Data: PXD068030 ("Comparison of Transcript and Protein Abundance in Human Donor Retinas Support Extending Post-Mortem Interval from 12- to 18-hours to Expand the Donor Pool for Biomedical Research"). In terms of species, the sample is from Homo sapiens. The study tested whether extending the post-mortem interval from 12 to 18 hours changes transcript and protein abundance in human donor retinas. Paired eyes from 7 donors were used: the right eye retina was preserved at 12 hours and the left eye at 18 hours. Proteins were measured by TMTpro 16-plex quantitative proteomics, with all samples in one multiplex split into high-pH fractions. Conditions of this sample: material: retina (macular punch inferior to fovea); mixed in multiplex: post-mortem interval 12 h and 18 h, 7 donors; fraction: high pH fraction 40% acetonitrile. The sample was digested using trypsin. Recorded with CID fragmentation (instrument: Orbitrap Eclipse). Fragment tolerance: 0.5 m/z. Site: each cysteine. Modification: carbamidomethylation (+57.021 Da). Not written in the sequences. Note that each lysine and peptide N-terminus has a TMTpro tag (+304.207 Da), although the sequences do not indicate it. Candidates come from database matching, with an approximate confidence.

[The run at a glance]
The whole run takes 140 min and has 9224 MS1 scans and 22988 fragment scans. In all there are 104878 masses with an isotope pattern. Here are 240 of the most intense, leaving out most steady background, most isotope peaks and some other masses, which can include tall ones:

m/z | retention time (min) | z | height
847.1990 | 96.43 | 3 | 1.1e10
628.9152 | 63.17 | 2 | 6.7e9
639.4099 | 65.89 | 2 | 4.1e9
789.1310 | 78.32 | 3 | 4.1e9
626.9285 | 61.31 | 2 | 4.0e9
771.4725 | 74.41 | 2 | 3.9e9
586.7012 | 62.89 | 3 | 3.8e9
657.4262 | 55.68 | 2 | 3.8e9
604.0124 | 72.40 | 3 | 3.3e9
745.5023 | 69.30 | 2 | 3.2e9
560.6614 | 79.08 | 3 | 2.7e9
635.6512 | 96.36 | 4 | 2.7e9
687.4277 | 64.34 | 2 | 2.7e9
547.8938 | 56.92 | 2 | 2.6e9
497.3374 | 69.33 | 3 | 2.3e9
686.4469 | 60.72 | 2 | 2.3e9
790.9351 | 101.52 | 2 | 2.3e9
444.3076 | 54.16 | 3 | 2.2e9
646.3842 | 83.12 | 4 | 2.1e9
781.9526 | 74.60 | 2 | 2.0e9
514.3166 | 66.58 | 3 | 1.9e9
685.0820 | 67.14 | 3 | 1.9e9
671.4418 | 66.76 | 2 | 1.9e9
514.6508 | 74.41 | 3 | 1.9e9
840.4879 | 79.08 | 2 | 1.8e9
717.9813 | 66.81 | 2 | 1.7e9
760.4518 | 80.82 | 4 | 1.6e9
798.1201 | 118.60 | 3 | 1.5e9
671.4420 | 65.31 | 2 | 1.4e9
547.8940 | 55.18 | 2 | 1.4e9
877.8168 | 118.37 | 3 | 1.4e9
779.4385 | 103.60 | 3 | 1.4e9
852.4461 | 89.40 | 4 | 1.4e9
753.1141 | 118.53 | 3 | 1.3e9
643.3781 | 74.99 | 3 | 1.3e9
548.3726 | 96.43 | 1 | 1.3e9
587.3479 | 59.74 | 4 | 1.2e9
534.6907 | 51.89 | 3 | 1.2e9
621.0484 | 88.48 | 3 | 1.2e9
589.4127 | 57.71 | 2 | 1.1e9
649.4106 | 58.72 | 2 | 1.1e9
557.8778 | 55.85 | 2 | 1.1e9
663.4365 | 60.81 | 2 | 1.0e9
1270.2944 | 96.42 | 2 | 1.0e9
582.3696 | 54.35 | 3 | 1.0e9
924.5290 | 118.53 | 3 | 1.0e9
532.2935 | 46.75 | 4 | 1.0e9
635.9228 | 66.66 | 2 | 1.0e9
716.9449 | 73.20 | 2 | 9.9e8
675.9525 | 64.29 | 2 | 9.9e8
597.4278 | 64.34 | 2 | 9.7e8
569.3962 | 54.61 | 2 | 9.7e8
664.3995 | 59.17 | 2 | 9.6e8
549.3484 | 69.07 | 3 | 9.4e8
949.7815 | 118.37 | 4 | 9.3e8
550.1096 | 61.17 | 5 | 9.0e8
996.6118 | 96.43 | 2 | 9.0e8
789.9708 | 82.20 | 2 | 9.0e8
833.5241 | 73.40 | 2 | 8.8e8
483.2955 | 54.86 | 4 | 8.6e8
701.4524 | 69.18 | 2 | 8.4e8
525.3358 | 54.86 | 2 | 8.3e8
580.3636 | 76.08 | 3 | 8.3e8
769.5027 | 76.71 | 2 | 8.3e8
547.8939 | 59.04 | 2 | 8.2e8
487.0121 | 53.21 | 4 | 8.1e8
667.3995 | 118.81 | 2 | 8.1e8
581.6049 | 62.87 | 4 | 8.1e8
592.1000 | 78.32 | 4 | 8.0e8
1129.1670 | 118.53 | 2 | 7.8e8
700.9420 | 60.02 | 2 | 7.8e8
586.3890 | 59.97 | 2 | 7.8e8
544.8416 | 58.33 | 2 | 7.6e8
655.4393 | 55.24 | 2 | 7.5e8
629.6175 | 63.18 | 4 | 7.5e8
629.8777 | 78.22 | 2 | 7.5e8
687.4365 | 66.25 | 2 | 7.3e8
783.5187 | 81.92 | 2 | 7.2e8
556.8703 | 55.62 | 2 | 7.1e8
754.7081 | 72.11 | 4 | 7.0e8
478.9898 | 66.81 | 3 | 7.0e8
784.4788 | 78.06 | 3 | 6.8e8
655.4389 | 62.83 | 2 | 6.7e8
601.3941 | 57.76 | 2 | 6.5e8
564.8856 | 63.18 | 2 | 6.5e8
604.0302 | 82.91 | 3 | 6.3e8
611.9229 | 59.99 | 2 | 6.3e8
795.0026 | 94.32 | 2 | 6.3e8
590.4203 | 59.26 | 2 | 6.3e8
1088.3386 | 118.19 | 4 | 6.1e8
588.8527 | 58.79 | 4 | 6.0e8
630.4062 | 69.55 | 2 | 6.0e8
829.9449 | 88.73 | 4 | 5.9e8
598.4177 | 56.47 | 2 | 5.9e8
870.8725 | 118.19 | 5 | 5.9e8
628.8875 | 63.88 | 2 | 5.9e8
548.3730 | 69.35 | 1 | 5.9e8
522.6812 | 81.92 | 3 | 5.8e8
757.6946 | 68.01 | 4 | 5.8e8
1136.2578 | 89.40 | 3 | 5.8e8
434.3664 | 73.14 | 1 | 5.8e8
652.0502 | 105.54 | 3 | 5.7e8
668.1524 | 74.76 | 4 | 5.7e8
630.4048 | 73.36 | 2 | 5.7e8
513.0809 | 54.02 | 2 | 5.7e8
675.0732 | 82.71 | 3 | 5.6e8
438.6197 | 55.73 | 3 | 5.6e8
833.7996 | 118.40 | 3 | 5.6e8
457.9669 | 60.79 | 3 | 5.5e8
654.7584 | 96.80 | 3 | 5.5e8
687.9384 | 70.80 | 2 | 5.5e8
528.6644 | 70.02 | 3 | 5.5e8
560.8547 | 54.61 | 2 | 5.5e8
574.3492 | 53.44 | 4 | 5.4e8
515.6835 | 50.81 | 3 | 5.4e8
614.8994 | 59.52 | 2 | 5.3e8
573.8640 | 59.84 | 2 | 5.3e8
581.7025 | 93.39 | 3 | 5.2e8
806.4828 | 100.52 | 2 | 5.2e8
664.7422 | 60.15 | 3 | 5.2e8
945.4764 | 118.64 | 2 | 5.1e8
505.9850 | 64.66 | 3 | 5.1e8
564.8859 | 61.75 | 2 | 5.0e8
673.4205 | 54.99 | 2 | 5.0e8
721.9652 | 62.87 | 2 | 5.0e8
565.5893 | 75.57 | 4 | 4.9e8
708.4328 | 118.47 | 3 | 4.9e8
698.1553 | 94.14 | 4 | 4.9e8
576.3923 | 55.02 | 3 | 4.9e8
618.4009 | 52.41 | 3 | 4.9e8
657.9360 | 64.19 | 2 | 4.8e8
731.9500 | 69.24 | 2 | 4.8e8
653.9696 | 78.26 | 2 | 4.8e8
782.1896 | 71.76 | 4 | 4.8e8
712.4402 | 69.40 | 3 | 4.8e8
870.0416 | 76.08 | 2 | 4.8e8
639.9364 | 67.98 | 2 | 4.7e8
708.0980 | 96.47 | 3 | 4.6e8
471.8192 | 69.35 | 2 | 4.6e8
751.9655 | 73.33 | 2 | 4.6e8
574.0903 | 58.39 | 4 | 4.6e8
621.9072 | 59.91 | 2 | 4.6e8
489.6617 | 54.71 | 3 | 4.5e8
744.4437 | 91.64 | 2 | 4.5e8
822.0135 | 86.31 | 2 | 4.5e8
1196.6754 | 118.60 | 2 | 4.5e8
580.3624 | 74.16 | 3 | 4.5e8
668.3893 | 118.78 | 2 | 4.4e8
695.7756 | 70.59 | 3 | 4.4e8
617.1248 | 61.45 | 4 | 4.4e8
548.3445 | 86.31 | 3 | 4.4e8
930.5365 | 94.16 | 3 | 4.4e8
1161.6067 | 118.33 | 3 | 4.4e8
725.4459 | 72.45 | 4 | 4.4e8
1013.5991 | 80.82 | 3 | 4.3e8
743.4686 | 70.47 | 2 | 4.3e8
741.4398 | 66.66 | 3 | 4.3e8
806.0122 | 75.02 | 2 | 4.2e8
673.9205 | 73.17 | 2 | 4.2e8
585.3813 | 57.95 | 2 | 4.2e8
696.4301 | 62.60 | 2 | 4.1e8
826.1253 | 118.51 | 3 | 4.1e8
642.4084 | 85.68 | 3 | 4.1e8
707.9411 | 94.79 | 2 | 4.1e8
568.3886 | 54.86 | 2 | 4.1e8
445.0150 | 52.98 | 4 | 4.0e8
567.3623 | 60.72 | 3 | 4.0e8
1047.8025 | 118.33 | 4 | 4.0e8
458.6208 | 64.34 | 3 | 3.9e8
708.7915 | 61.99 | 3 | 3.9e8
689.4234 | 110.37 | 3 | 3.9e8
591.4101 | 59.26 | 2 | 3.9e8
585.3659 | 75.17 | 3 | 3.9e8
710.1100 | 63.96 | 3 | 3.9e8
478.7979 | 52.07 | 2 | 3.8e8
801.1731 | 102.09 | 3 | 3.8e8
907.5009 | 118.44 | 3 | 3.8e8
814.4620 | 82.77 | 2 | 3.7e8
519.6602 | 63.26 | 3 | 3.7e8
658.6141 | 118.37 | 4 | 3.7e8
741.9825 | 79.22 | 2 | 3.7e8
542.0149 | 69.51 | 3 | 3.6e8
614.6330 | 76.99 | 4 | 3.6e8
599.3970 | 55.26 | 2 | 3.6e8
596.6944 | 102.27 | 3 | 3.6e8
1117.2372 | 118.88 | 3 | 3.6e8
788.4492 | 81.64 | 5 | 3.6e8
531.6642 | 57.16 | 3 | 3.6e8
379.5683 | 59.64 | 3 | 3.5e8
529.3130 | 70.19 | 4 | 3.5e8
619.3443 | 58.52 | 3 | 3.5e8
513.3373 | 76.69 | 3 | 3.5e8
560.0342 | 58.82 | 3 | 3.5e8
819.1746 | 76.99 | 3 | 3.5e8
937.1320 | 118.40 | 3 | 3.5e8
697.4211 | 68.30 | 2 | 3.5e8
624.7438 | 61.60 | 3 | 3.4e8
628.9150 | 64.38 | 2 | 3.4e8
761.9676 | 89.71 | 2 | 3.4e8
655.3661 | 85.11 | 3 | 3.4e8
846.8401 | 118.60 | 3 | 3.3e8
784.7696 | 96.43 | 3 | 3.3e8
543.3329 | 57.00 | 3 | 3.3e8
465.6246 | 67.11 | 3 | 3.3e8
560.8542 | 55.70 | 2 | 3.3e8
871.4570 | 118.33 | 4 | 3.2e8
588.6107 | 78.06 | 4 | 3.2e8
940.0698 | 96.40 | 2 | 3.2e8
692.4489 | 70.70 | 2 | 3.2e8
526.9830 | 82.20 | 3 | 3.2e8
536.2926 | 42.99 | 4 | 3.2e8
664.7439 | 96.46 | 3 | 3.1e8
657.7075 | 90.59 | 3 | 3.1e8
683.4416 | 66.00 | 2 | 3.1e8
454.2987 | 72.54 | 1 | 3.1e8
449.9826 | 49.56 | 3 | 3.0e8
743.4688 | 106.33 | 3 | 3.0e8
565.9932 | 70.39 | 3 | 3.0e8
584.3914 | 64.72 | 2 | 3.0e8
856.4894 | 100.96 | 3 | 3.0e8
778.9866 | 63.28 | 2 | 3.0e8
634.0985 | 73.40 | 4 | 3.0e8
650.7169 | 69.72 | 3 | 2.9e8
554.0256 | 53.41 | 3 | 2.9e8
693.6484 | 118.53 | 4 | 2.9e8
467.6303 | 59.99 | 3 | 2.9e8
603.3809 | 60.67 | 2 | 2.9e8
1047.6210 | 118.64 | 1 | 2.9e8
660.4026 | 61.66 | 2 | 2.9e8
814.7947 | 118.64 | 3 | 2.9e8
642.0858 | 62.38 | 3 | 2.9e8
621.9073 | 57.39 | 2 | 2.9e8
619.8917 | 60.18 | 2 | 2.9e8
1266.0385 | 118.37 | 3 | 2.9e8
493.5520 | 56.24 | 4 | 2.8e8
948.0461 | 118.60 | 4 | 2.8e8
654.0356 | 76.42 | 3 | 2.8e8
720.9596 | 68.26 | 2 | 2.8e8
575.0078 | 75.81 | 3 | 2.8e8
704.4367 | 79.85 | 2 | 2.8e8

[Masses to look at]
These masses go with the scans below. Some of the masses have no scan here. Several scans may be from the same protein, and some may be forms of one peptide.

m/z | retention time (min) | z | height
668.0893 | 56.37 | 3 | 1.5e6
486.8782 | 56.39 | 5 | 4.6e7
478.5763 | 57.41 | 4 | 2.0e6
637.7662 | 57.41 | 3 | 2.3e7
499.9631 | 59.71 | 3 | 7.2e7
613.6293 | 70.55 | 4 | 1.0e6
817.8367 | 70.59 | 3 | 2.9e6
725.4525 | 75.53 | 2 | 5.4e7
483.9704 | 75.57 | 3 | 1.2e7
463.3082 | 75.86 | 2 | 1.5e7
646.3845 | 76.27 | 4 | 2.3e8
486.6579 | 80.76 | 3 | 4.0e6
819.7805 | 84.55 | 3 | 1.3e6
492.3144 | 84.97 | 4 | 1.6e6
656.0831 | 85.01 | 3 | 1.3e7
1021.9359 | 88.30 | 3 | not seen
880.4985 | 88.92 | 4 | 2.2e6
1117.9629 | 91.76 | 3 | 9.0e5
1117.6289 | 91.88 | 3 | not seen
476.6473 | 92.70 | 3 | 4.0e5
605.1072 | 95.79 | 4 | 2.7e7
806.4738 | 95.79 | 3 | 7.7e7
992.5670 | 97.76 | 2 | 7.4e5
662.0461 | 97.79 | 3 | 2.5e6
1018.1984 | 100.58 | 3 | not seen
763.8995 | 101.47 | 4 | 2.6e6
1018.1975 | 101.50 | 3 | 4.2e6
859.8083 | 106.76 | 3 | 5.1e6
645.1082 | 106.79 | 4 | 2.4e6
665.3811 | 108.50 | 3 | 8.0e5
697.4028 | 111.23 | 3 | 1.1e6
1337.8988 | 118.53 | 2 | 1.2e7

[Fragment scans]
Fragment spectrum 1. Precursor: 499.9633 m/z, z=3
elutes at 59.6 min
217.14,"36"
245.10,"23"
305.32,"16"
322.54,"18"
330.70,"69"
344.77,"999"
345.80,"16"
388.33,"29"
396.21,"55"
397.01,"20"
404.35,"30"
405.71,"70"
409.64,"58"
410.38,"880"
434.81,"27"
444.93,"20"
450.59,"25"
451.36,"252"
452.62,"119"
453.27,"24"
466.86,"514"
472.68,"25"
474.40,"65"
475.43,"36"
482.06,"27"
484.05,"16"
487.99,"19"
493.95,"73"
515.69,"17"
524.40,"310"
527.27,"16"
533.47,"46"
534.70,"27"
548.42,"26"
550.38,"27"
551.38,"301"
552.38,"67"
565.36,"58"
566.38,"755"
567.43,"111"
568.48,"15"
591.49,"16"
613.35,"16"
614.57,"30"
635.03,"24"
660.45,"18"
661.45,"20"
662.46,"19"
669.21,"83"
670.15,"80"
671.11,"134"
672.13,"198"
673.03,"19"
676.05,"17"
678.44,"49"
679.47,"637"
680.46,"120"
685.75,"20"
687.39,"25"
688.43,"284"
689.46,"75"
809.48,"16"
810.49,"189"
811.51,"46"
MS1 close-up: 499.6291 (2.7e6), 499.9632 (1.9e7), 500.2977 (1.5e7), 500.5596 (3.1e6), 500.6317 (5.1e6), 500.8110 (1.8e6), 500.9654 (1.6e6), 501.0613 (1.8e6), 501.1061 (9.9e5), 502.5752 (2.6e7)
Peptide call: VFHMLDK [0.99]
From: Parvalbumin alpha (PVALB, P20472)
Peak labels: 451.36 = y1; 566.38 = y2; 679.47 = y3; 810.49 = y4; 474.40 = y5(2+); 404.35 = b1; 551.38 = b2; 688.43 = b3; 344.77 = b3(2+); 410.38 = b4(2+); 466.86 = b5(2+); 524.40 = b6(2+); 552.38 = b2 M+1; 567.43 = y2 M+1; 680.46 = y3 M+1; 689.46 = b3 M+1; 811.51 = y4 M+1

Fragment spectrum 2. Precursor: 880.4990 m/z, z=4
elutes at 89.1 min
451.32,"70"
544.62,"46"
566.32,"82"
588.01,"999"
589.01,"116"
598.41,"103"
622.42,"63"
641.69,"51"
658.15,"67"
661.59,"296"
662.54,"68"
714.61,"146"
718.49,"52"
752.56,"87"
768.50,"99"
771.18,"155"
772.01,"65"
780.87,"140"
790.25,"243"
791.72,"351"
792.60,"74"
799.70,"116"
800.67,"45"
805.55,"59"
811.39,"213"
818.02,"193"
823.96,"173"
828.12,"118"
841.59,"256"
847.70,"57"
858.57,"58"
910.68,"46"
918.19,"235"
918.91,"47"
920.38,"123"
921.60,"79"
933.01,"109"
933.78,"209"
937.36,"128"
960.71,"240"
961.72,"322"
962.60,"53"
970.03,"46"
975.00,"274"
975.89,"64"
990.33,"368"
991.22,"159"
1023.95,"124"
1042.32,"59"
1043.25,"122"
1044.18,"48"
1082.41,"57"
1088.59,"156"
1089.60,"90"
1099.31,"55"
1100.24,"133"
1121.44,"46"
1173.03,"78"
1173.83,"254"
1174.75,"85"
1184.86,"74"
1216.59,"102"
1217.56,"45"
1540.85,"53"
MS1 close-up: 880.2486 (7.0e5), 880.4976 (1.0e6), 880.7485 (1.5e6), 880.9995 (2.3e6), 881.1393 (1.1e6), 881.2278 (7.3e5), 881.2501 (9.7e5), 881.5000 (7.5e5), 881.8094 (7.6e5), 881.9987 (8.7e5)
Peptide call: TCPPCPAPELLGGPSVFLFPPKPK [0.90]
From: Immunoglobulin gamma-1 heavy chain (P0DOX5) (or a close relative)
Peak labels: 451.32 = y1; 588.01 = y5(2+); 661.59 = y6(2+); 791.72 = y8(2+); 933.01 = y11(2+); 961.72 = y12(2+); 641.69 = y12(3+); 990.33 = y13(2+); 1216.59 = y17(2+); 811.39 = y17(3+); 566.32 = b2; 920.38 = b5; 1088.59 = b7; 1540.85 = b11; 799.70 = b12(2+); 828.12 = b13(2+); 1043.25 = b17(2+); 1173.03 = b19(2+); 960.71 = b16-18(2+); 1089.60 = b7 M+1

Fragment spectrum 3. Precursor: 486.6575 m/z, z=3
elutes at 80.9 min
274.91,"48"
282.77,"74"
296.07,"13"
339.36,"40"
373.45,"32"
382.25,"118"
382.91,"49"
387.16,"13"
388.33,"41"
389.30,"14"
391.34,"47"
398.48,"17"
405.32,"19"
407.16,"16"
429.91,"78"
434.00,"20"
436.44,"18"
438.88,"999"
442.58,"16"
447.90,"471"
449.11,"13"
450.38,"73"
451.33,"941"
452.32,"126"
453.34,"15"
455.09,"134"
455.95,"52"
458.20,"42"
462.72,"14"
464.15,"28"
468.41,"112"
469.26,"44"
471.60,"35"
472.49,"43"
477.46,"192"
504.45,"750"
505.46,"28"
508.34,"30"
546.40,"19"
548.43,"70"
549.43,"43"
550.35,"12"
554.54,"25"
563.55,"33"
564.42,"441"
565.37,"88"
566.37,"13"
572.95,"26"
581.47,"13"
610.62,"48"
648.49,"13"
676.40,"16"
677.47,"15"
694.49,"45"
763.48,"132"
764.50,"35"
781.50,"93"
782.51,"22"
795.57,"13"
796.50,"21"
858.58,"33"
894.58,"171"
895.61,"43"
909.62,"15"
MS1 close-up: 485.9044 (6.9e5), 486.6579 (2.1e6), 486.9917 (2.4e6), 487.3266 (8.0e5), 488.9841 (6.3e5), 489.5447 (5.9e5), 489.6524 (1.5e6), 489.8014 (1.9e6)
Peptide call: IYISLLK [0.98]
From: Catenin delta-1 (CTNND1, O60716)
Peak labels: 451.33 = y1; 564.42 = y2; 694.49 = b3; 781.50 = b4; 391.34 = b4(2+); 894.58 = b5; 447.90 = b5(2+); 504.45 = b6(2+); 763.48 = b4-18; 382.25 = b4-18(2+); 438.88 = b5-18(2+); 452.32 = y1 M+1; 565.37 = y2 M+1; 782.51 = b4 M+1; 895.61 = b5 M+1

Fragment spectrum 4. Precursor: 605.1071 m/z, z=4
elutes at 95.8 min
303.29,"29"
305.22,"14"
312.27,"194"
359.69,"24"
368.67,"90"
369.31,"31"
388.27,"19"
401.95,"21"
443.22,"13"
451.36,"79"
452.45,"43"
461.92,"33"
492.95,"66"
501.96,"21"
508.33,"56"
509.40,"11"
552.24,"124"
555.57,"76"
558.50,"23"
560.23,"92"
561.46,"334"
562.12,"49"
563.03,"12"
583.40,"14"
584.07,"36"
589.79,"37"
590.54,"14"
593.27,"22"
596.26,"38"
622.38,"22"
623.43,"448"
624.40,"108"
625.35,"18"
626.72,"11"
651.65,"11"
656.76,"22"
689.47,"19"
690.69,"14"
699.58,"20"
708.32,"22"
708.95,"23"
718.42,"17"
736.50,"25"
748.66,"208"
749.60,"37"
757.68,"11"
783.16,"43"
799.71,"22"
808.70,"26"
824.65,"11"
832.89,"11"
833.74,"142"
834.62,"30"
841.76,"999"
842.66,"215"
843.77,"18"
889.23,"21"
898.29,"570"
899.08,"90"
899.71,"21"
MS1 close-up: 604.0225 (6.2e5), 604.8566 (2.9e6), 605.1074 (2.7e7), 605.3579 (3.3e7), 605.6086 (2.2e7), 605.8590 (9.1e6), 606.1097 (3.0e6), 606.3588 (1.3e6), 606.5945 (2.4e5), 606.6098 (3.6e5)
Peptide call: VVSVLTVLHQDWLN[Deamidated]GK [0.98]
From: Immunoglobulin gamma-1 heavy chain (P0DOX5) (or a close relative)
Peak labels: 451.36 = y1; 508.33 = y2; 623.43 = y3; 312.27 = y3(2+); 736.50 = y4; 368.67 = y4(2+); 808.70 = y11(2+); 558.50 = b8(2+); 748.66 = b11(2+); 841.76 = b12(2+); 898.29 = b13(2+); 509.40 = y2 M+1; 624.40 = y3 M+1

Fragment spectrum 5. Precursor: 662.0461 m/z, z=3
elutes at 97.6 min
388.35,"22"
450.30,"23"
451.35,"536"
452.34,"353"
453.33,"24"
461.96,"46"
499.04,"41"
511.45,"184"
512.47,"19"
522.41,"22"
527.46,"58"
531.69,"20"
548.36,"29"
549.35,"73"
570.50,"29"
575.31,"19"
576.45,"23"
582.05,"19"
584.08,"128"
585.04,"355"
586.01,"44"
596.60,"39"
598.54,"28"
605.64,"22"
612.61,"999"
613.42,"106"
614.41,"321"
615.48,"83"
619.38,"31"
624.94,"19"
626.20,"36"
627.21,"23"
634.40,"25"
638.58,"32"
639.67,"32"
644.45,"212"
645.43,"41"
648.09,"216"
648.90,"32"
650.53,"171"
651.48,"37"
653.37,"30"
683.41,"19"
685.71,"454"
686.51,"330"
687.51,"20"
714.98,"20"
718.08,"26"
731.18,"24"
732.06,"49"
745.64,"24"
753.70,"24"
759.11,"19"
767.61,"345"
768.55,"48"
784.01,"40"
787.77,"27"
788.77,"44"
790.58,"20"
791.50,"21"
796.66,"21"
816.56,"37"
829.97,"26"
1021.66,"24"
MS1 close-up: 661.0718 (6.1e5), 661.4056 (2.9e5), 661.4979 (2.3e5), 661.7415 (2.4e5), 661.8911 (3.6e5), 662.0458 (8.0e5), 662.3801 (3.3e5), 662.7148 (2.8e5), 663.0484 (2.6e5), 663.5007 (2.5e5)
Peptide call: GVNSFLVFMAYK [0.99]
From: Dihydropyrimidinase-related protein 4 (DPYSL4, O14531)
Peak labels: 451.35 = y1; 614.41 = y2; 816.56 = y4; 1021.66 = b7; 511.45 = b7(2+); 585.04 = b8(2+); 650.53 = b9(2+); 767.61 = b11(2+); 644.45 = b4-18; 791.50 = b5-18; 685.71 = b10(2+) or y3; 615.48 = y2 M+1

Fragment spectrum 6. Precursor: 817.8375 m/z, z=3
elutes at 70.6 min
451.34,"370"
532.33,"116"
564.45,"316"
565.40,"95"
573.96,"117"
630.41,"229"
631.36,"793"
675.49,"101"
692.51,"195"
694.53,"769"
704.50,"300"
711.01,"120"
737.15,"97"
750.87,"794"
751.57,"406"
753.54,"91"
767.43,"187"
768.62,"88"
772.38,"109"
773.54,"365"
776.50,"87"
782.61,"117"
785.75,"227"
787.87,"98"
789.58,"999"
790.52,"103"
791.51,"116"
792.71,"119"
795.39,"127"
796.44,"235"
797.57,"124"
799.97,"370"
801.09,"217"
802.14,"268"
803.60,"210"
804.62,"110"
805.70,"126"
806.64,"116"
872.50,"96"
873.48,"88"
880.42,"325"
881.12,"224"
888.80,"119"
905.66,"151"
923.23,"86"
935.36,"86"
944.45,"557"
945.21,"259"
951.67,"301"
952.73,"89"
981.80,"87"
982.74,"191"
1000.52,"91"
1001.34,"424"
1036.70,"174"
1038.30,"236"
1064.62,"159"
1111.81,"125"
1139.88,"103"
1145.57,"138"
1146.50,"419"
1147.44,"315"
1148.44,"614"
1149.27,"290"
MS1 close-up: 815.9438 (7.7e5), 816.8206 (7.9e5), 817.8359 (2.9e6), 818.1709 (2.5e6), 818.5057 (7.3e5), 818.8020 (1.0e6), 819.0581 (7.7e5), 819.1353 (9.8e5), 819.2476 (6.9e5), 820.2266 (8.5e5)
Peptide call: SKPPGALQLMQQLK [0.99]
From: D-2-hydroxyglutarate dehydrogenase, mitochondrial (D2HGDH, Q8N465)
Peak labels: 451.34 = y1; 564.45 = y2; 692.51 = y3; 951.67 = y5; 1064.62 = y6; 573.96 = b6(2+); 630.41 = b7(2+); 694.53 = b8(2+); 750.87 = b9(2+); 880.42 = b11(2+); 944.45 = b12(2+); 1001.34 = b13(2+); 675.49 = y3-17; 565.40 = y2 M+1; 952.73 = y5 M+1

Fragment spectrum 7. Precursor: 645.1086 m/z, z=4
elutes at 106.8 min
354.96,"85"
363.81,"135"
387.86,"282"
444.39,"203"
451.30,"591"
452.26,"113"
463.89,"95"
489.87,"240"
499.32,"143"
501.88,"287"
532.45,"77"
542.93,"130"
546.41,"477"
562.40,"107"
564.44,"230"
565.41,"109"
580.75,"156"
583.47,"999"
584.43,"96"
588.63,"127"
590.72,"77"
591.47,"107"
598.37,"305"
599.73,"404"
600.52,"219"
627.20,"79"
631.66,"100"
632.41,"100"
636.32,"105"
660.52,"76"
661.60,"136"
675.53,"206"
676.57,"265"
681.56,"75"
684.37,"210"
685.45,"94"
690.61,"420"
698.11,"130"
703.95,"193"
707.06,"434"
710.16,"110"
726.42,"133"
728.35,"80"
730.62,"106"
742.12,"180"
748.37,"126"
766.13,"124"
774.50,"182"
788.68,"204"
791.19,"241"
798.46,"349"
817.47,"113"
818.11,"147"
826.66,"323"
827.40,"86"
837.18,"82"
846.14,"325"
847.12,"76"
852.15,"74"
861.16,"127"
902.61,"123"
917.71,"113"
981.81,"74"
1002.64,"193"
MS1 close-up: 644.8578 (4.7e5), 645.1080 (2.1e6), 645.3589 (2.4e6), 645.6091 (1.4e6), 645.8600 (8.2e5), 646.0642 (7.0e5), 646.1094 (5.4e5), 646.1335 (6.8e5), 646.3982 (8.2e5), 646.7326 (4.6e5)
Peptide call: LQEVLDYLTNSASLQM[Oxidation]K [0.99]
From: NEDD8-activating enzyme E1 catalytic subunit (UBA3, Q8TBC4)
Peak labels: 451.30 = y1; 598.37 = y2; 726.42 = y3; 599.73 = y8(2+); 707.06 = y10(2+); 788.68 = y11(2+); 846.14 = y12(2+); 902.61 = y13(2+); 546.41 = b2; 675.53 = b3; 774.50 = b4; 1002.64 = b6; 583.47 = b7(2+); 690.61 = b9(2+); 791.19 = b11(2+); 826.66 = b12(2+); 681.56 = b9-18(2+); 861.16 = b13-18(2+); 917.71 = b14-18(2+); 981.81 = b15-18(2+); 452.26 = y1 M+1

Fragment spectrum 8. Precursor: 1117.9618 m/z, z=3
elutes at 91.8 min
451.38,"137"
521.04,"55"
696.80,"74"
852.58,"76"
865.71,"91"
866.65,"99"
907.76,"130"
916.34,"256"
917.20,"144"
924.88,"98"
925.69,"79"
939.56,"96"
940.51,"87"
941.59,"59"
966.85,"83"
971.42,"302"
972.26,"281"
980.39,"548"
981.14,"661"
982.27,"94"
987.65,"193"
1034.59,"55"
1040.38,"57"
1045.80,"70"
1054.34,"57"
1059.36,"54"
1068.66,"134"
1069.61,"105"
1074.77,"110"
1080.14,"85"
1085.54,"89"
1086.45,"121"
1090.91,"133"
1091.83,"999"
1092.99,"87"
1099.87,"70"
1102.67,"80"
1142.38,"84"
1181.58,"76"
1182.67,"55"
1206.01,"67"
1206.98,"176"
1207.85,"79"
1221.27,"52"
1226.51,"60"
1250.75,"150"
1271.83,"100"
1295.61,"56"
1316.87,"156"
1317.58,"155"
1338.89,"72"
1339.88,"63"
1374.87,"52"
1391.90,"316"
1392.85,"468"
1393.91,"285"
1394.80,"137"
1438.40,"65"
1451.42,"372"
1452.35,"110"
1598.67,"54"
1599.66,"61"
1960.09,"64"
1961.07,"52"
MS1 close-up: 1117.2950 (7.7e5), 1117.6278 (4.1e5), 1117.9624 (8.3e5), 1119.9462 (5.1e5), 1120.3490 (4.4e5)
Peptide call: KLEVFLCCATQPIIESSSNIK via the M+2 peak [0.75]; KLEVFLCCATQ[Deamidated]PIIESSSNIK via the M+1 peak [0.20]
From: Protein XRP2 (RP2, O75695)
Peak labels for the leading candidate: 451.38 = y1; 852.58 = y5; 939.56 = y6; 1068.66 = y7; 1181.58 = y8; 1391.90 = y10; 696.80 = y10(2+); 1250.75 = y19(2+); 1338.89 = b6; 865.71 = b9(2+); 916.34 = b10(2+); 980.39 = b11(2+); 1085.54 = b13(2+); 1374.87 = y10-17; 1054.34 = y16-18(2+); 971.42 = b11-18(2+); 1069.61 = y7 M+1; 1182.67 = y8 M+1; 1339.88 = b6 M+1

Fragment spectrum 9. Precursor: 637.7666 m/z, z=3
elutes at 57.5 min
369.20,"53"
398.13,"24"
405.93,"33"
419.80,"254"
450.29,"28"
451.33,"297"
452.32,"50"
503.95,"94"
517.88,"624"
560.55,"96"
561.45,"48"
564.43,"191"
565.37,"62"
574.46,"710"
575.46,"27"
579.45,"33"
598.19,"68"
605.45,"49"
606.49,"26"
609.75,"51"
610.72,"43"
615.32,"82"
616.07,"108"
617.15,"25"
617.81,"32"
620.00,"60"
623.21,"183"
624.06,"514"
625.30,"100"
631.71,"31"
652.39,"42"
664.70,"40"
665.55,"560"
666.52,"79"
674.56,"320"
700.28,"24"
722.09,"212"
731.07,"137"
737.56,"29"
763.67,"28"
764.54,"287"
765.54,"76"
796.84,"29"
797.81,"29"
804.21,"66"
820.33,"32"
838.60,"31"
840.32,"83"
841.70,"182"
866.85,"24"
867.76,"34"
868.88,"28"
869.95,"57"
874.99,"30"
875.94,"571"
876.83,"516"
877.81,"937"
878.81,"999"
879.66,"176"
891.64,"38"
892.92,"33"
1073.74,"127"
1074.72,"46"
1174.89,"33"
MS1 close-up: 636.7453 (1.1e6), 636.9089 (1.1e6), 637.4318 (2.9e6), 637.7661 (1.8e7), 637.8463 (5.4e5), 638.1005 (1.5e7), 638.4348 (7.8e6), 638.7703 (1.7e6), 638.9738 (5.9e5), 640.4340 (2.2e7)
Peptide call: KTPVIVTLK [0.99]
From: Hypoxia up-regulated protein 1 (HYOU1, Q9Y4L1)
Peak labels: 451.33 = y1; 564.43 = y2; 665.55 = y3; 764.54 = y4; 877.81 = y5; 1073.74 = y7; 1174.89 = y8; 737.56 = b1; 838.60 = b2; 419.80 = b2(2+); 517.88 = b4(2+); 574.46 = b5(2+); 624.06 = b6(2+); 674.56 = b7(2+); 731.07 = b8(2+); 722.09 = b8-18(2+); 452.32 = y1 M+1; 666.52 = y3 M+1; 765.54 = y4 M+1; 1074.72 = y7 M+1

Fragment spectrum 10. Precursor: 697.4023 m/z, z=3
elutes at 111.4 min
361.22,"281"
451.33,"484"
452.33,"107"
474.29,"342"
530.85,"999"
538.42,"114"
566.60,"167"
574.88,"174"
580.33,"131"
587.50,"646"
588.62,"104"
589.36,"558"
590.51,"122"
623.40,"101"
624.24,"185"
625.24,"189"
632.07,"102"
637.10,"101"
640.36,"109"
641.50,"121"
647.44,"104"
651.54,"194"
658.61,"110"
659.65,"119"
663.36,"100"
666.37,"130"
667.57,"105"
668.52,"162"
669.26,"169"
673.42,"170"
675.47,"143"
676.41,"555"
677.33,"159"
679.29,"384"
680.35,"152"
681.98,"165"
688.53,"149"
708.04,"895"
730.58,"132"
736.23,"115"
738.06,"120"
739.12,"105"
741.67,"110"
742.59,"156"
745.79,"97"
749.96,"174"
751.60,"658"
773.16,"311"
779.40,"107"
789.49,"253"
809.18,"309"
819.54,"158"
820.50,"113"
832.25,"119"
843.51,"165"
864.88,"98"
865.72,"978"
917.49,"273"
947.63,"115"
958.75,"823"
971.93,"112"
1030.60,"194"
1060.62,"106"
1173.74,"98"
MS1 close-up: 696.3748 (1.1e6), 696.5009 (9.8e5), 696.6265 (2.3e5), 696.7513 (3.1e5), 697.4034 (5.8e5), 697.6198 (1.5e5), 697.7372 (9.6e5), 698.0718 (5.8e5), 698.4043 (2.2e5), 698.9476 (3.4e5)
Peptide call: LSSVQQILQLSDLWR [0.99]
From: Uncharacterized protein KIAA2013 (KIAA2013, Q8IYS2)
Peak labels: 361.22 = y2; 474.29 = y3; 589.36 = y4; 676.41 = y5; 789.49 = y6; 917.49 = y7; 1030.60 = y8; 749.96 = y12(2+); 819.54 = b5; 947.63 = b6; 1060.62 = b7; 530.85 = b7(2+); 1173.74 = b8; 587.50 = b8(2+); 651.54 = b9(2+); 708.04 = b10(2+); 751.60 = b11(2+); 809.18 = b12(2+); 865.72 = b13(2+); 958.75 = b14(2+); 673.42 = b4-18; 742.59 = b11-18(2+); 590.51 = y4 M+1; 677.33 = y5 M+1

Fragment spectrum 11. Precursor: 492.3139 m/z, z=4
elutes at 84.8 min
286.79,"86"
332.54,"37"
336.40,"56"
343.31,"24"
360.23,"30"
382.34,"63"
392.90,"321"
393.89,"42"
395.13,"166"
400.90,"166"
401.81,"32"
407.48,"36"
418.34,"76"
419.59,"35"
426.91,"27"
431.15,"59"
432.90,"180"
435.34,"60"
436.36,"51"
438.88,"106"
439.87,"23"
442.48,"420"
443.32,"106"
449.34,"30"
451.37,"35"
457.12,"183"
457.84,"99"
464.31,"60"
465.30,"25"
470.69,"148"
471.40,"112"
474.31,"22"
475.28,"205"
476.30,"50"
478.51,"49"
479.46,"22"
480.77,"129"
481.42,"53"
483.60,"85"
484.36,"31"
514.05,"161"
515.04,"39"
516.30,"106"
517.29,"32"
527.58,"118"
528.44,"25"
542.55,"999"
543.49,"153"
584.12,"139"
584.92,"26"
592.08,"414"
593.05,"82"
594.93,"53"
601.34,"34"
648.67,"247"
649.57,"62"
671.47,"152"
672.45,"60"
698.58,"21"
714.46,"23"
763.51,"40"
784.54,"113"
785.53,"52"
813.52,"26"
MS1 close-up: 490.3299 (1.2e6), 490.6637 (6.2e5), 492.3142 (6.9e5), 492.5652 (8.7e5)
Peptide call: GIPVLVGLLDHPK [0.99]
From: Catenin delta-1 (CTNND1, O60716)
Peak labels: 451.37 = y1; 400.90 = y4(2+); 514.05 = y6(2+); 542.55 = y7(2+); 592.08 = y8(2+); 395.13 = y8(3+); 648.67 = y9(2+); 432.90 = y9(3+); 475.28 = b2; 671.47 = b4; 784.54 = b5; 392.90 = b5(2+); 442.48 = b6(2+); 470.69 = b7(2+); 527.58 = b8(2+); 584.12 = b9(2+); 476.30 = b2 M+1; 672.45 = b4 M+1; 785.53 = b5 M+1

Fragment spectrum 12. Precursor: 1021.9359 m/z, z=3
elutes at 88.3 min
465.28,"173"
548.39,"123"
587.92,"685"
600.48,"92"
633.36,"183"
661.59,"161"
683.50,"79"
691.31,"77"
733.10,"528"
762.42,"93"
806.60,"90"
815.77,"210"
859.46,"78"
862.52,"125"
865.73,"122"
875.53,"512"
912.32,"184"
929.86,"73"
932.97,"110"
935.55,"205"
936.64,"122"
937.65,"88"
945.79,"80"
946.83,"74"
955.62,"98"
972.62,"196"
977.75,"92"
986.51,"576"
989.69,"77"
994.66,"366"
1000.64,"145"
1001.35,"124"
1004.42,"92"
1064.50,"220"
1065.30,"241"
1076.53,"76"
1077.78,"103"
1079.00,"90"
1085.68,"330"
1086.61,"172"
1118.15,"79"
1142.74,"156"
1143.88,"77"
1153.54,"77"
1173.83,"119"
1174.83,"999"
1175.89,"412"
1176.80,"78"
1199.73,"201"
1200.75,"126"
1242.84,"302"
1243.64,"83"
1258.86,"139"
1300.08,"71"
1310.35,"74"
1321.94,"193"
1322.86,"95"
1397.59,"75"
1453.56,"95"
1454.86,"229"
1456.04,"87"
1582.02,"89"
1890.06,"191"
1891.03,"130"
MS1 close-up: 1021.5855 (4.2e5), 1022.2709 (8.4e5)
Against scan 2, the neutral mass is about 455.18 Da lighter. The peaks in common include scan 2's y5(2+), y6(2+) and y11(2+). Moved by the same mass, divided by the ion's charge: that scan's b5 to 465.28 (b1 here), b7 to 633.36 (b3 here), b11 to 1085.68 (b7 here), b13(2+) to 600.48 (b9(2+) here), b17(2+) to 815.77 (b13(2+) here).
Peptide call: CPAPELLGGPSVFLFPPKPK [0.99]
From: Immunoglobulin gamma-1 heavy chain (P0DOX5) (or a close relative)
Peak labels: 548.39 = y2; 1077.78 = y4; 1174.83 = y5; 587.92 = y5(2+); 1321.94 = y6; 661.59 = y6(2+); 1582.02 = y8; 932.97 = y11(2+); 465.28 = b1; 633.36 = b3; 859.46 = b5; 972.62 = b6; 1085.68 = b7; 1142.74 = b8; 1199.73 = b9; 600.48 = b9(2+); 815.77 = b13(2+); 1890.06 = b15; 945.79 = b15(2+); 1258.86 = b18(2+); 875.53 = y10-18(2+); 1242.84 = y18-18(2+); 683.50 = b11-18(2+); 733.10 = b12-18(2+); 806.60 = b13-18(2+); 1086.61 = b7 M+1; 1143.88 = b8 M+1; 1175.89 = y5 M+1; 1200.75 = b9 M+1; 1322.86 = y6 M+1; 1891.03 = b15 M+1

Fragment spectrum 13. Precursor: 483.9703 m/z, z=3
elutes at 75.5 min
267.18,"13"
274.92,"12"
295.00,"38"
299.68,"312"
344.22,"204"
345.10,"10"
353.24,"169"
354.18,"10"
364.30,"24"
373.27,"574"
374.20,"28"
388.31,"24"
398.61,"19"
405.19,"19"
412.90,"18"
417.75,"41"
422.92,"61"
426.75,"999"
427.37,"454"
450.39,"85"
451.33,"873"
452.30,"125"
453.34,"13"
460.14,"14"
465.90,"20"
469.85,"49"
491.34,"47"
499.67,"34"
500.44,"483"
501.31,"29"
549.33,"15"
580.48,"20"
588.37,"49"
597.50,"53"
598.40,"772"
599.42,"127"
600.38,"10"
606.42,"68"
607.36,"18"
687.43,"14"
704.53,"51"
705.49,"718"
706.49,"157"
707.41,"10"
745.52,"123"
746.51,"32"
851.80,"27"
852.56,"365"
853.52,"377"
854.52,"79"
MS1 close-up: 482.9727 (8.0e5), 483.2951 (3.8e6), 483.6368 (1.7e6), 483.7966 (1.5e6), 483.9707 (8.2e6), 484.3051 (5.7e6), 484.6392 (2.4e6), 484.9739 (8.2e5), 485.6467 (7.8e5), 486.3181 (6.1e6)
Peptide call: SITVFFK [0.95]
From: Monocarboxylate transporter 1 (SLC16A1, P53985)
Peak labels: 451.33 = y1; 598.40 = y2; 299.68 = y2(2+); 745.52 = y3; 373.27 = y3(2+); 422.92 = y4(2+); 606.42 = b3; 705.49 = b4; 353.24 = b4(2+); 852.56 = b5; 426.75 = b5(2+); 500.44 = b6(2+); 588.37 = b3-18; 344.22 = b4-18(2+); 417.75 = b5-18(2+); 491.34 = b6-18(2+); 364.30 = a1; 452.30 = y1 M+1; 599.42 = y2 M+1; 607.36 = b3 M+1; 706.49 = b4 M+1; 746.51 = y3 M+1

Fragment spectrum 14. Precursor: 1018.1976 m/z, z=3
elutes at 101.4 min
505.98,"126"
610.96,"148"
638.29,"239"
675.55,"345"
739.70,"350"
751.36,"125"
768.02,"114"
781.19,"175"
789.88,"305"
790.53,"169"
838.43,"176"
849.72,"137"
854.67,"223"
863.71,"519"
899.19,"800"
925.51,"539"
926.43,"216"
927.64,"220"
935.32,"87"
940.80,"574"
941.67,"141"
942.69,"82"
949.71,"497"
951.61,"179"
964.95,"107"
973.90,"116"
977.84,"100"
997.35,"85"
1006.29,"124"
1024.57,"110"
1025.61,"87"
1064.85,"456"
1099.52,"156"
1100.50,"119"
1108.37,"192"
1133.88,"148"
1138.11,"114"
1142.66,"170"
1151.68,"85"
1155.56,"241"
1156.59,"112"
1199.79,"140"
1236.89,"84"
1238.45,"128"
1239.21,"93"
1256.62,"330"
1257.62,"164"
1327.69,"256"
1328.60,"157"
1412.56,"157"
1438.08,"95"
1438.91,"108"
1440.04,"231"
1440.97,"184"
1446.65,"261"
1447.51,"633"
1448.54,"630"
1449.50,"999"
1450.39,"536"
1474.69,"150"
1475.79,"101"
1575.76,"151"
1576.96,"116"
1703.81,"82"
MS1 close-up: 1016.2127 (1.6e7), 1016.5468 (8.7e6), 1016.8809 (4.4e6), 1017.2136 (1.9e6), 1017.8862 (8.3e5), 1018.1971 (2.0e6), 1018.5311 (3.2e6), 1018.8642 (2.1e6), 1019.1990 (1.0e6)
Peptide call: GSEKPLEQTFATMVSSLGSGMMR [0.99]
From: Phosphatidylinositol-3-phosphatase SAC1 (SACM1L, Q9NTJ5)
Peak labels: 638.29 = y6; 751.36 = y7; 838.43 = y8; 925.51 = y9; 1024.57 = y10; 1155.56 = y11; 1256.62 = y12; 1327.69 = y13; 1474.69 = y14; 1575.76 = y15; 1703.81 = y16; 973.90 = y18(2+); 1238.45 = y20(2+); 505.98 = b4(2+); 610.96 = b6(2+); 675.55 = b7(2+); 739.70 = b8(2+); 789.88 = b9(2+); 863.71 = b10(2+); 899.19 = b11(2+); 949.71 = b12(2+); 1064.85 = b14(2+); 1108.37 = b15(2+); 1151.68 = b16(2+); 1236.89 = b18(2+); 1440.04 = b22(2+); 940.80 = b12-18(2+); 1006.29 = b13-18(2+); 1142.66 = b16-18(2+); 926.43 = y9 M+1; 1025.61 = y10 M+1; 1156.59 = y11 M+1; 1257.62 = y12 M+1; 1328.60 = y13 M+1; 1475.79 = y14 M+1; 1576.96 = y15 M+1

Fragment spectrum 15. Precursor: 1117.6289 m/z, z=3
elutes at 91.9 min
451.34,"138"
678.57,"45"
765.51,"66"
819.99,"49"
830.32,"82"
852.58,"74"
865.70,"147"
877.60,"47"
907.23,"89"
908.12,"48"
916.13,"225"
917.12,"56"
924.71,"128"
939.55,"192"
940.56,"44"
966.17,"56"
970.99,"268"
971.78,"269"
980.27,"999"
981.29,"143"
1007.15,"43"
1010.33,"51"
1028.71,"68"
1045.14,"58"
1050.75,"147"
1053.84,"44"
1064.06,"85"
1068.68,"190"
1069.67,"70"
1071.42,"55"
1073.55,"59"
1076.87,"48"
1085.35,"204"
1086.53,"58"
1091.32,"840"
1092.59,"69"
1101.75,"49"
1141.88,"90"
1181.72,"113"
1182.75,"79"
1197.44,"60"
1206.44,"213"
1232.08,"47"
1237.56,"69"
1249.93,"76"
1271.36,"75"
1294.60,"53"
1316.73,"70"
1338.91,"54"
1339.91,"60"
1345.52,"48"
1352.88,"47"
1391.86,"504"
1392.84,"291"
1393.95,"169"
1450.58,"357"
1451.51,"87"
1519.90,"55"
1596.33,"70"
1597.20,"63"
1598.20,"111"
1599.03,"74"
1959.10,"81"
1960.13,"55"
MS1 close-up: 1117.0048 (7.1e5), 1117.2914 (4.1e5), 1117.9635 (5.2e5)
Peptide call: KLEVFLCCATQPIIESSSNIK via the M+1 peak [0.99]
From: Protein XRP2 (RP2, O75695)
Peak labels: 451.34 = y1; 678.57 = y3; 765.51 = y4; 852.58 = y5; 939.55 = y6; 1068.68 = y7; 1181.72 = y8; 1391.86 = y10; 1519.90 = y11; 1338.91 = b6; 830.32 = b8(2+); 865.70 = b9(2+); 916.13 = b10(2+); 1959.10 = b11; 980.27 = b11(2+); 1028.71 = b12(2+); 1085.35 = b13(2+); 1141.88 = b14(2+); 1206.44 = b15(2+); 1249.93 = b16(2+); 1450.58 = b20(2+); 907.23 = b10-18(2+); 970.99 = b11-18(2+); 1050.75 = a4; 940.56 = y6 M+1; 1069.67 = y7 M+1; 1182.75 = y8 M+1; 1392.84 = y10 M+1; 1960.13 = b11 M+1

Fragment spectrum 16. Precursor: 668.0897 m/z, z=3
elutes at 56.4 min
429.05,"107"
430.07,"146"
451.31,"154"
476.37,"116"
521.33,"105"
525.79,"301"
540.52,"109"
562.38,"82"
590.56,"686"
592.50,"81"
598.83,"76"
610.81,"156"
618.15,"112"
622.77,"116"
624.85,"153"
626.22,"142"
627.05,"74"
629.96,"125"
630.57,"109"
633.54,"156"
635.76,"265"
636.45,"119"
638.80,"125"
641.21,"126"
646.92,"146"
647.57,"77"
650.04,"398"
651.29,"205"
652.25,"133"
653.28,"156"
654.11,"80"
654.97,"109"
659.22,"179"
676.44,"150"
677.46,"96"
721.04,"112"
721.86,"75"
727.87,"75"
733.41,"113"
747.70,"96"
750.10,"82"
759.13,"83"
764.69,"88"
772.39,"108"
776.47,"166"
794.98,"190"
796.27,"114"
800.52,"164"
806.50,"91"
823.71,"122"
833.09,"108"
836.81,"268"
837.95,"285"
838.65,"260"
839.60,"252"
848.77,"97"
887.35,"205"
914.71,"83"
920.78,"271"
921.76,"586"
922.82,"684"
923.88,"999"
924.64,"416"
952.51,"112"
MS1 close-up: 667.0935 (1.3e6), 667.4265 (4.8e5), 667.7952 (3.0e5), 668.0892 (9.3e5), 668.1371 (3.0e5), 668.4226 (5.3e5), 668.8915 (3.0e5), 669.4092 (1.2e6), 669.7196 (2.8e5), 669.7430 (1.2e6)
Peptide call: KTLVEFPQK [0.98]
From: Isoform 2 of NADH dehydrogenase [ubiquinone] flavoprotein 3, mitochondrial (NDUFV3, P56181-2)
Peak labels: 451.31 = y1; 676.44 = y3; 952.51 = y5; 633.54 = y8(2+); 838.65 = b2; 525.79 = b4(2+); 590.56 = b5(2+); 776.47 = b8(2+); 923.88 = a3

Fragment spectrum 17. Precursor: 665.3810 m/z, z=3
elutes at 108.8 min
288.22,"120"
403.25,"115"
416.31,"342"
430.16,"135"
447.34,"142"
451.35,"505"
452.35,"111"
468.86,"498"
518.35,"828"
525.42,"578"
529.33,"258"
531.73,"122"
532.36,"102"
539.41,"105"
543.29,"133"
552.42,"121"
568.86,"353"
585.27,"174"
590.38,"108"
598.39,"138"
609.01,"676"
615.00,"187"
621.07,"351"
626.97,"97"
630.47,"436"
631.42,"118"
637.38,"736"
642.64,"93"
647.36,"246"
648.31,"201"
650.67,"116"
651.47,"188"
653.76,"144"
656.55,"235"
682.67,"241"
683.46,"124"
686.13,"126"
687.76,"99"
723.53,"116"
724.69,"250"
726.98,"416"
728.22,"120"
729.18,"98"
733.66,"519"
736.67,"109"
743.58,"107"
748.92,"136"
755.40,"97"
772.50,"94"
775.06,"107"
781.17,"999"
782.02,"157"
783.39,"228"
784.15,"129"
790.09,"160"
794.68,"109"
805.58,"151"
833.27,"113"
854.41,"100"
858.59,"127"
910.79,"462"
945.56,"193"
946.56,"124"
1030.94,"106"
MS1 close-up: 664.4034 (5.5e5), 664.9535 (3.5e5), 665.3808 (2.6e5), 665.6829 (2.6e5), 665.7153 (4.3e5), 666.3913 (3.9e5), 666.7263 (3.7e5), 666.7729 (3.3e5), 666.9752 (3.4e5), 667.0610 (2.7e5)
Peptide call: ATLSQMLSDLTLQLR [0.90]
From: Brefeldin A-inhibited guanine nucleotide-exchange protein 3 (ARFGEF3, Q5TH69)
Peak labels: 288.22 = y2; 416.31 = y3; 529.33 = y4; 630.47 = y5; 743.58 = y6; 858.59 = y7; 430.16 = y7(2+); 945.56 = y8; 590.38 = b3; 805.58 = b5; 525.42 = b7(2+); 568.86 = b8(2+); 733.66 = b11(2+); 790.09 = b12(2+); 910.79 = b14(2+); 781.17 = b12-18(2+); 631.42 = y5 M+1; 946.56 = y8 M+1

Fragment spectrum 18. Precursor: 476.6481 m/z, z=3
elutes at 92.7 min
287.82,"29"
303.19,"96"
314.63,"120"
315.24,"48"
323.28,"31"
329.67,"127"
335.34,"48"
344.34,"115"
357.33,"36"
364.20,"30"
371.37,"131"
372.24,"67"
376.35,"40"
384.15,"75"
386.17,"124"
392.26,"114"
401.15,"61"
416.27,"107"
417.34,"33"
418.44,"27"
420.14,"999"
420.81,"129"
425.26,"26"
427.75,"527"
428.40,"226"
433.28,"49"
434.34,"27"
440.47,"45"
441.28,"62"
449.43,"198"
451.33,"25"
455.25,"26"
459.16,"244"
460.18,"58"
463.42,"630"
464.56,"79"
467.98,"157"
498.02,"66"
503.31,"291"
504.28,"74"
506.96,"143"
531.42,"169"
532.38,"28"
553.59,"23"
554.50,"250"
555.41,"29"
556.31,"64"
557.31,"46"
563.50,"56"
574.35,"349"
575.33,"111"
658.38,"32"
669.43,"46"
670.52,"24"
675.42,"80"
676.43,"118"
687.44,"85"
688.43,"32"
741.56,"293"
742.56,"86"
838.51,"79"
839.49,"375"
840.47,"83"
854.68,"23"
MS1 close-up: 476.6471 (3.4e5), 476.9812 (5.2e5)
Peptide call: ILPLLASLQR [0.99]
From: Lysine-specific demethylase 5B (KDM5B, Q9UGL1)
Peak labels: 303.19 = y2; 416.27 = y3; 503.31 = y4; 574.35 = y5; 287.82 = y5(2+); 687.44 = y6; 344.34 = y6(2+); 449.43 = y8(2+); 531.42 = b2; 741.56 = b4; 854.68 = b5; 427.75 = b5(2+); 463.42 = b6(2+); 506.96 = b7(2+); 554.50 = b8-18(2+); 417.34 = y3 M+1; 504.28 = y4 M+1; 532.38 = b2 M+1; 575.33 = y5 M+1; 688.43 = y6 M+1; 742.56 = b4 M+1

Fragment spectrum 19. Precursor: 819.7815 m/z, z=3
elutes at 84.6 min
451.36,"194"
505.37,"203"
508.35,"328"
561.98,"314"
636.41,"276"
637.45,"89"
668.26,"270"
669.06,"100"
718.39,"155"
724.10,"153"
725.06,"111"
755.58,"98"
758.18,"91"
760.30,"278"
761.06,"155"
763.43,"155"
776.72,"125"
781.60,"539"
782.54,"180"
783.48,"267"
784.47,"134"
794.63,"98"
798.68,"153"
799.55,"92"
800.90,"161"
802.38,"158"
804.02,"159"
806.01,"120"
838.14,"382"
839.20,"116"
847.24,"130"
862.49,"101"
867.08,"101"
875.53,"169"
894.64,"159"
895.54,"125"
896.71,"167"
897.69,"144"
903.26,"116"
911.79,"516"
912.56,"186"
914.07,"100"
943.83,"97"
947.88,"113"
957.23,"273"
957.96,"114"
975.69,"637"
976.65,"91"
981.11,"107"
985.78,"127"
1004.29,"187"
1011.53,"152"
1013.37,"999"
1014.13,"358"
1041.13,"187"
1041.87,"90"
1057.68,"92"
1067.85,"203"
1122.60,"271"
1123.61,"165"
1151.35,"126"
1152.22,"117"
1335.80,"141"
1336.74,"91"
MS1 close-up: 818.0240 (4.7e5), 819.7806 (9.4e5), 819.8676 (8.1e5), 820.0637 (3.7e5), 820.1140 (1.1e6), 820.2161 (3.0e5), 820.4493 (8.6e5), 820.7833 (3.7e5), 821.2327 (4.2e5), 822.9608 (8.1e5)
Peptide call: CPHYFLPNLDLFQGK [0.99]
From: Putative nucleotidyltransferase MAB21L1 (MAB21L1, Q13394) (or a close relative)
Peak labels: 451.36 = y1; 508.35 = y2; 636.41 = y3; 783.48 = y4; 896.71 = y5; 1011.53 = y6; 1335.80 = y9; 798.68 = y11(2+); 862.49 = b4; 505.37 = b5(2+); 1122.60 = b6; 561.98 = b6(2+); 724.10 = b9(2+); 781.60 = b10(2+); 838.14 = b11(2+); 911.79 = b12(2+); 975.69 = b13(2+); 1004.29 = b14(2+); 637.45 = y3 M+1; 784.47 = y4 M+1; 1123.61 = b6 M+1; 1336.74 = y9 M+1

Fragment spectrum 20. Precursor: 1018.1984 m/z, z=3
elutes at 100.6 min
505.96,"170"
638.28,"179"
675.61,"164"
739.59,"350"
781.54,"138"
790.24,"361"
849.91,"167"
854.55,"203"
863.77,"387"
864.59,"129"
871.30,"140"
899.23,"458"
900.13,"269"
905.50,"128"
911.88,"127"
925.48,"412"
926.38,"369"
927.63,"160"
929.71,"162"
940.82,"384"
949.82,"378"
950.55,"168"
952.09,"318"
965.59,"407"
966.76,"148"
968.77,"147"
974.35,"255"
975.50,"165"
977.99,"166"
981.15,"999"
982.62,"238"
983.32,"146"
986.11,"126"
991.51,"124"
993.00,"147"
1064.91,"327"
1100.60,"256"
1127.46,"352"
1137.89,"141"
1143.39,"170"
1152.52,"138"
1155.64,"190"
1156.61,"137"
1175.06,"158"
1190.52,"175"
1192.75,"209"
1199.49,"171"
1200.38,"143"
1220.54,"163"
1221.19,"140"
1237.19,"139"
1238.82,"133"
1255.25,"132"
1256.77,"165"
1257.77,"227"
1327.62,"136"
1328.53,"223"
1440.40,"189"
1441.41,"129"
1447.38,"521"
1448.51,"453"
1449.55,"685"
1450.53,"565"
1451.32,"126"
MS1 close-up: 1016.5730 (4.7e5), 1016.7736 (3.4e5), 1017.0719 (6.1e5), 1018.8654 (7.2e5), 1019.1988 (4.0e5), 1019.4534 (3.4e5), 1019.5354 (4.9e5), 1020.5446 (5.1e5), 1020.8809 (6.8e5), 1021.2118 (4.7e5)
Same precursor as scan 14. The peaks in common include scan 14's b11(2+), b12(2+), b14(2+), y6, y9, y11, y12 and y13.
Peptide call: GSEKPLEQTFATMVSSLGSGMMR [0.90]
From: Phosphatidylinositol-3-phosphatase SAC1 (SACM1L, Q9NTJ5)
Peak labels: 638.28 = y6; 925.48 = y9; 1155.64 = y11; 1256.77 = y12; 1327.62 = y13; 505.96 = b4(2+); 675.61 = b7(2+); 739.59 = b8(2+); 790.24 = b9(2+); 863.77 = b10(2+); 899.23 = b11(2+); 949.82 = b12(2+); 1064.91 = b14(2+); 982.62 = a4; 1192.75 = a6; 1156.61 = y11 M+1

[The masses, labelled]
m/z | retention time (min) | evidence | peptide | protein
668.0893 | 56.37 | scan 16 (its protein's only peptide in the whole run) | KTLVEFPQK | NDUFV3 (rests on one peptide)
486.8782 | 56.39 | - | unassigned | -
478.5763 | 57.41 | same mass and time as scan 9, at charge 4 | KTPVIVTLK | HYOU1
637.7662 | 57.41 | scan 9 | KTPVIVTLK | HYOU1
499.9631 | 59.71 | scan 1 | VFHMLDK | PVALB
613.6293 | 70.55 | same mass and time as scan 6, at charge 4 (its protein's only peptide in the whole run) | SKPPGALQLMQQLK | D2HGDH (rests on one peptide)
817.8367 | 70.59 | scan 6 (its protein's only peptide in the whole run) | SKPPGALQLMQQLK | D2HGDH (rests on one peptide)
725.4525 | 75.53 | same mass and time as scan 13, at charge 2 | SITVFFK | SLC16A1
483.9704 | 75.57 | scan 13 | SITVFFK | SLC16A1
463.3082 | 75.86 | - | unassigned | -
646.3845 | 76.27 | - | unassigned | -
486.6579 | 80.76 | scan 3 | IYISLLK | CTNND1
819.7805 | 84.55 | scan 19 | CPHYFLPNLDLFQGK | MAB21L1 (or a close relative)
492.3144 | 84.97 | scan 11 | GIPVLVGLLDHPK | CTNND1
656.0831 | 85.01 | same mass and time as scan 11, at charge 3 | GIPVLVGLLDHPK | CTNND1
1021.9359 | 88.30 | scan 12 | CPAPELLGGPSVFLFPPKPK | Immunoglobulin gamma-1 heavy chain (P0DOX5) (or a close relative)
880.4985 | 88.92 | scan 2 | TCPPCPAPELLGGPSVFLFPPKPK | Immunoglobulin gamma-1 heavy chain (P0DOX5) (or a close relative)
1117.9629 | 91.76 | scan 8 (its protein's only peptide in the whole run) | KLEVFLCCATQPIIESSSNIK via the M+2 peak (uncertain) | RP2 (rests on one peptide)
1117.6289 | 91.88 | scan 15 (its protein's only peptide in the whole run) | KLEVFLCCATQPIIESSSNIK via the M+1 peak | RP2 (rests on one peptide)
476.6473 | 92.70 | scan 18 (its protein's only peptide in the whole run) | ILPLLASLQR | KDM5B (rests on one peptide)
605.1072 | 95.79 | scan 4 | VVSVLTVLHQDWLN[Deamidated]GK | Immunoglobulin gamma-1 heavy chain (P0DOX5) (or a close relative)
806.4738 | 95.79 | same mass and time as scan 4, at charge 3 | VVSVLTVLHQDWLN[Deamidated]GK | Immunoglobulin gamma-1 heavy chain (P0DOX5) (or a close relative)
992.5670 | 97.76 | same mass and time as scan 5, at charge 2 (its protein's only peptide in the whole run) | GVNSFLVFMAYK | DPYSL4 (rests on one peptide)
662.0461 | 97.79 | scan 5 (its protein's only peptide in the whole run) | GVNSFLVFMAYK | DPYSL4 (rests on one peptide)
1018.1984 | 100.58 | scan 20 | GSEKPLEQTFATMVSSLGSGMMR | SACM1L
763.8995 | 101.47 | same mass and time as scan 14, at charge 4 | GSEKPLEQTFATMVSSLGSGMMR | SACM1L
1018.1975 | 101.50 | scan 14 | GSEKPLEQTFATMVSSLGSGMMR | SACM1L
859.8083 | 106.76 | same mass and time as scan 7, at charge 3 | LQEVLDYLTNSASLQM[Oxidation]K | UBA3
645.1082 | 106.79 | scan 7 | LQEVLDYLTNSASLQM[Oxidation]K | UBA3
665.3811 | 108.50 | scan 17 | ATLSQMLSDLTLQLR | ARFGEF3
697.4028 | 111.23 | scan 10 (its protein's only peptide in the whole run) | LSSVQQILQLSDLWR | KIAA2013 (rests on one peptide)
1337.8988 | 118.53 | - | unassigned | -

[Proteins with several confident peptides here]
- Scans 2, 4 and 12: 3 peptides of Immunoglobulin gamma-1 heavy chain (P0DOX5). These scans cover residues 227-250 and 304-319 of its 449 residues. Each could also come from a close relative.
- Scans 3 and 11: 2 peptides of Catenin delta-1 (CTNND1, O60716). These scans cover residues 409-421 and 667-673 of its 968 residues.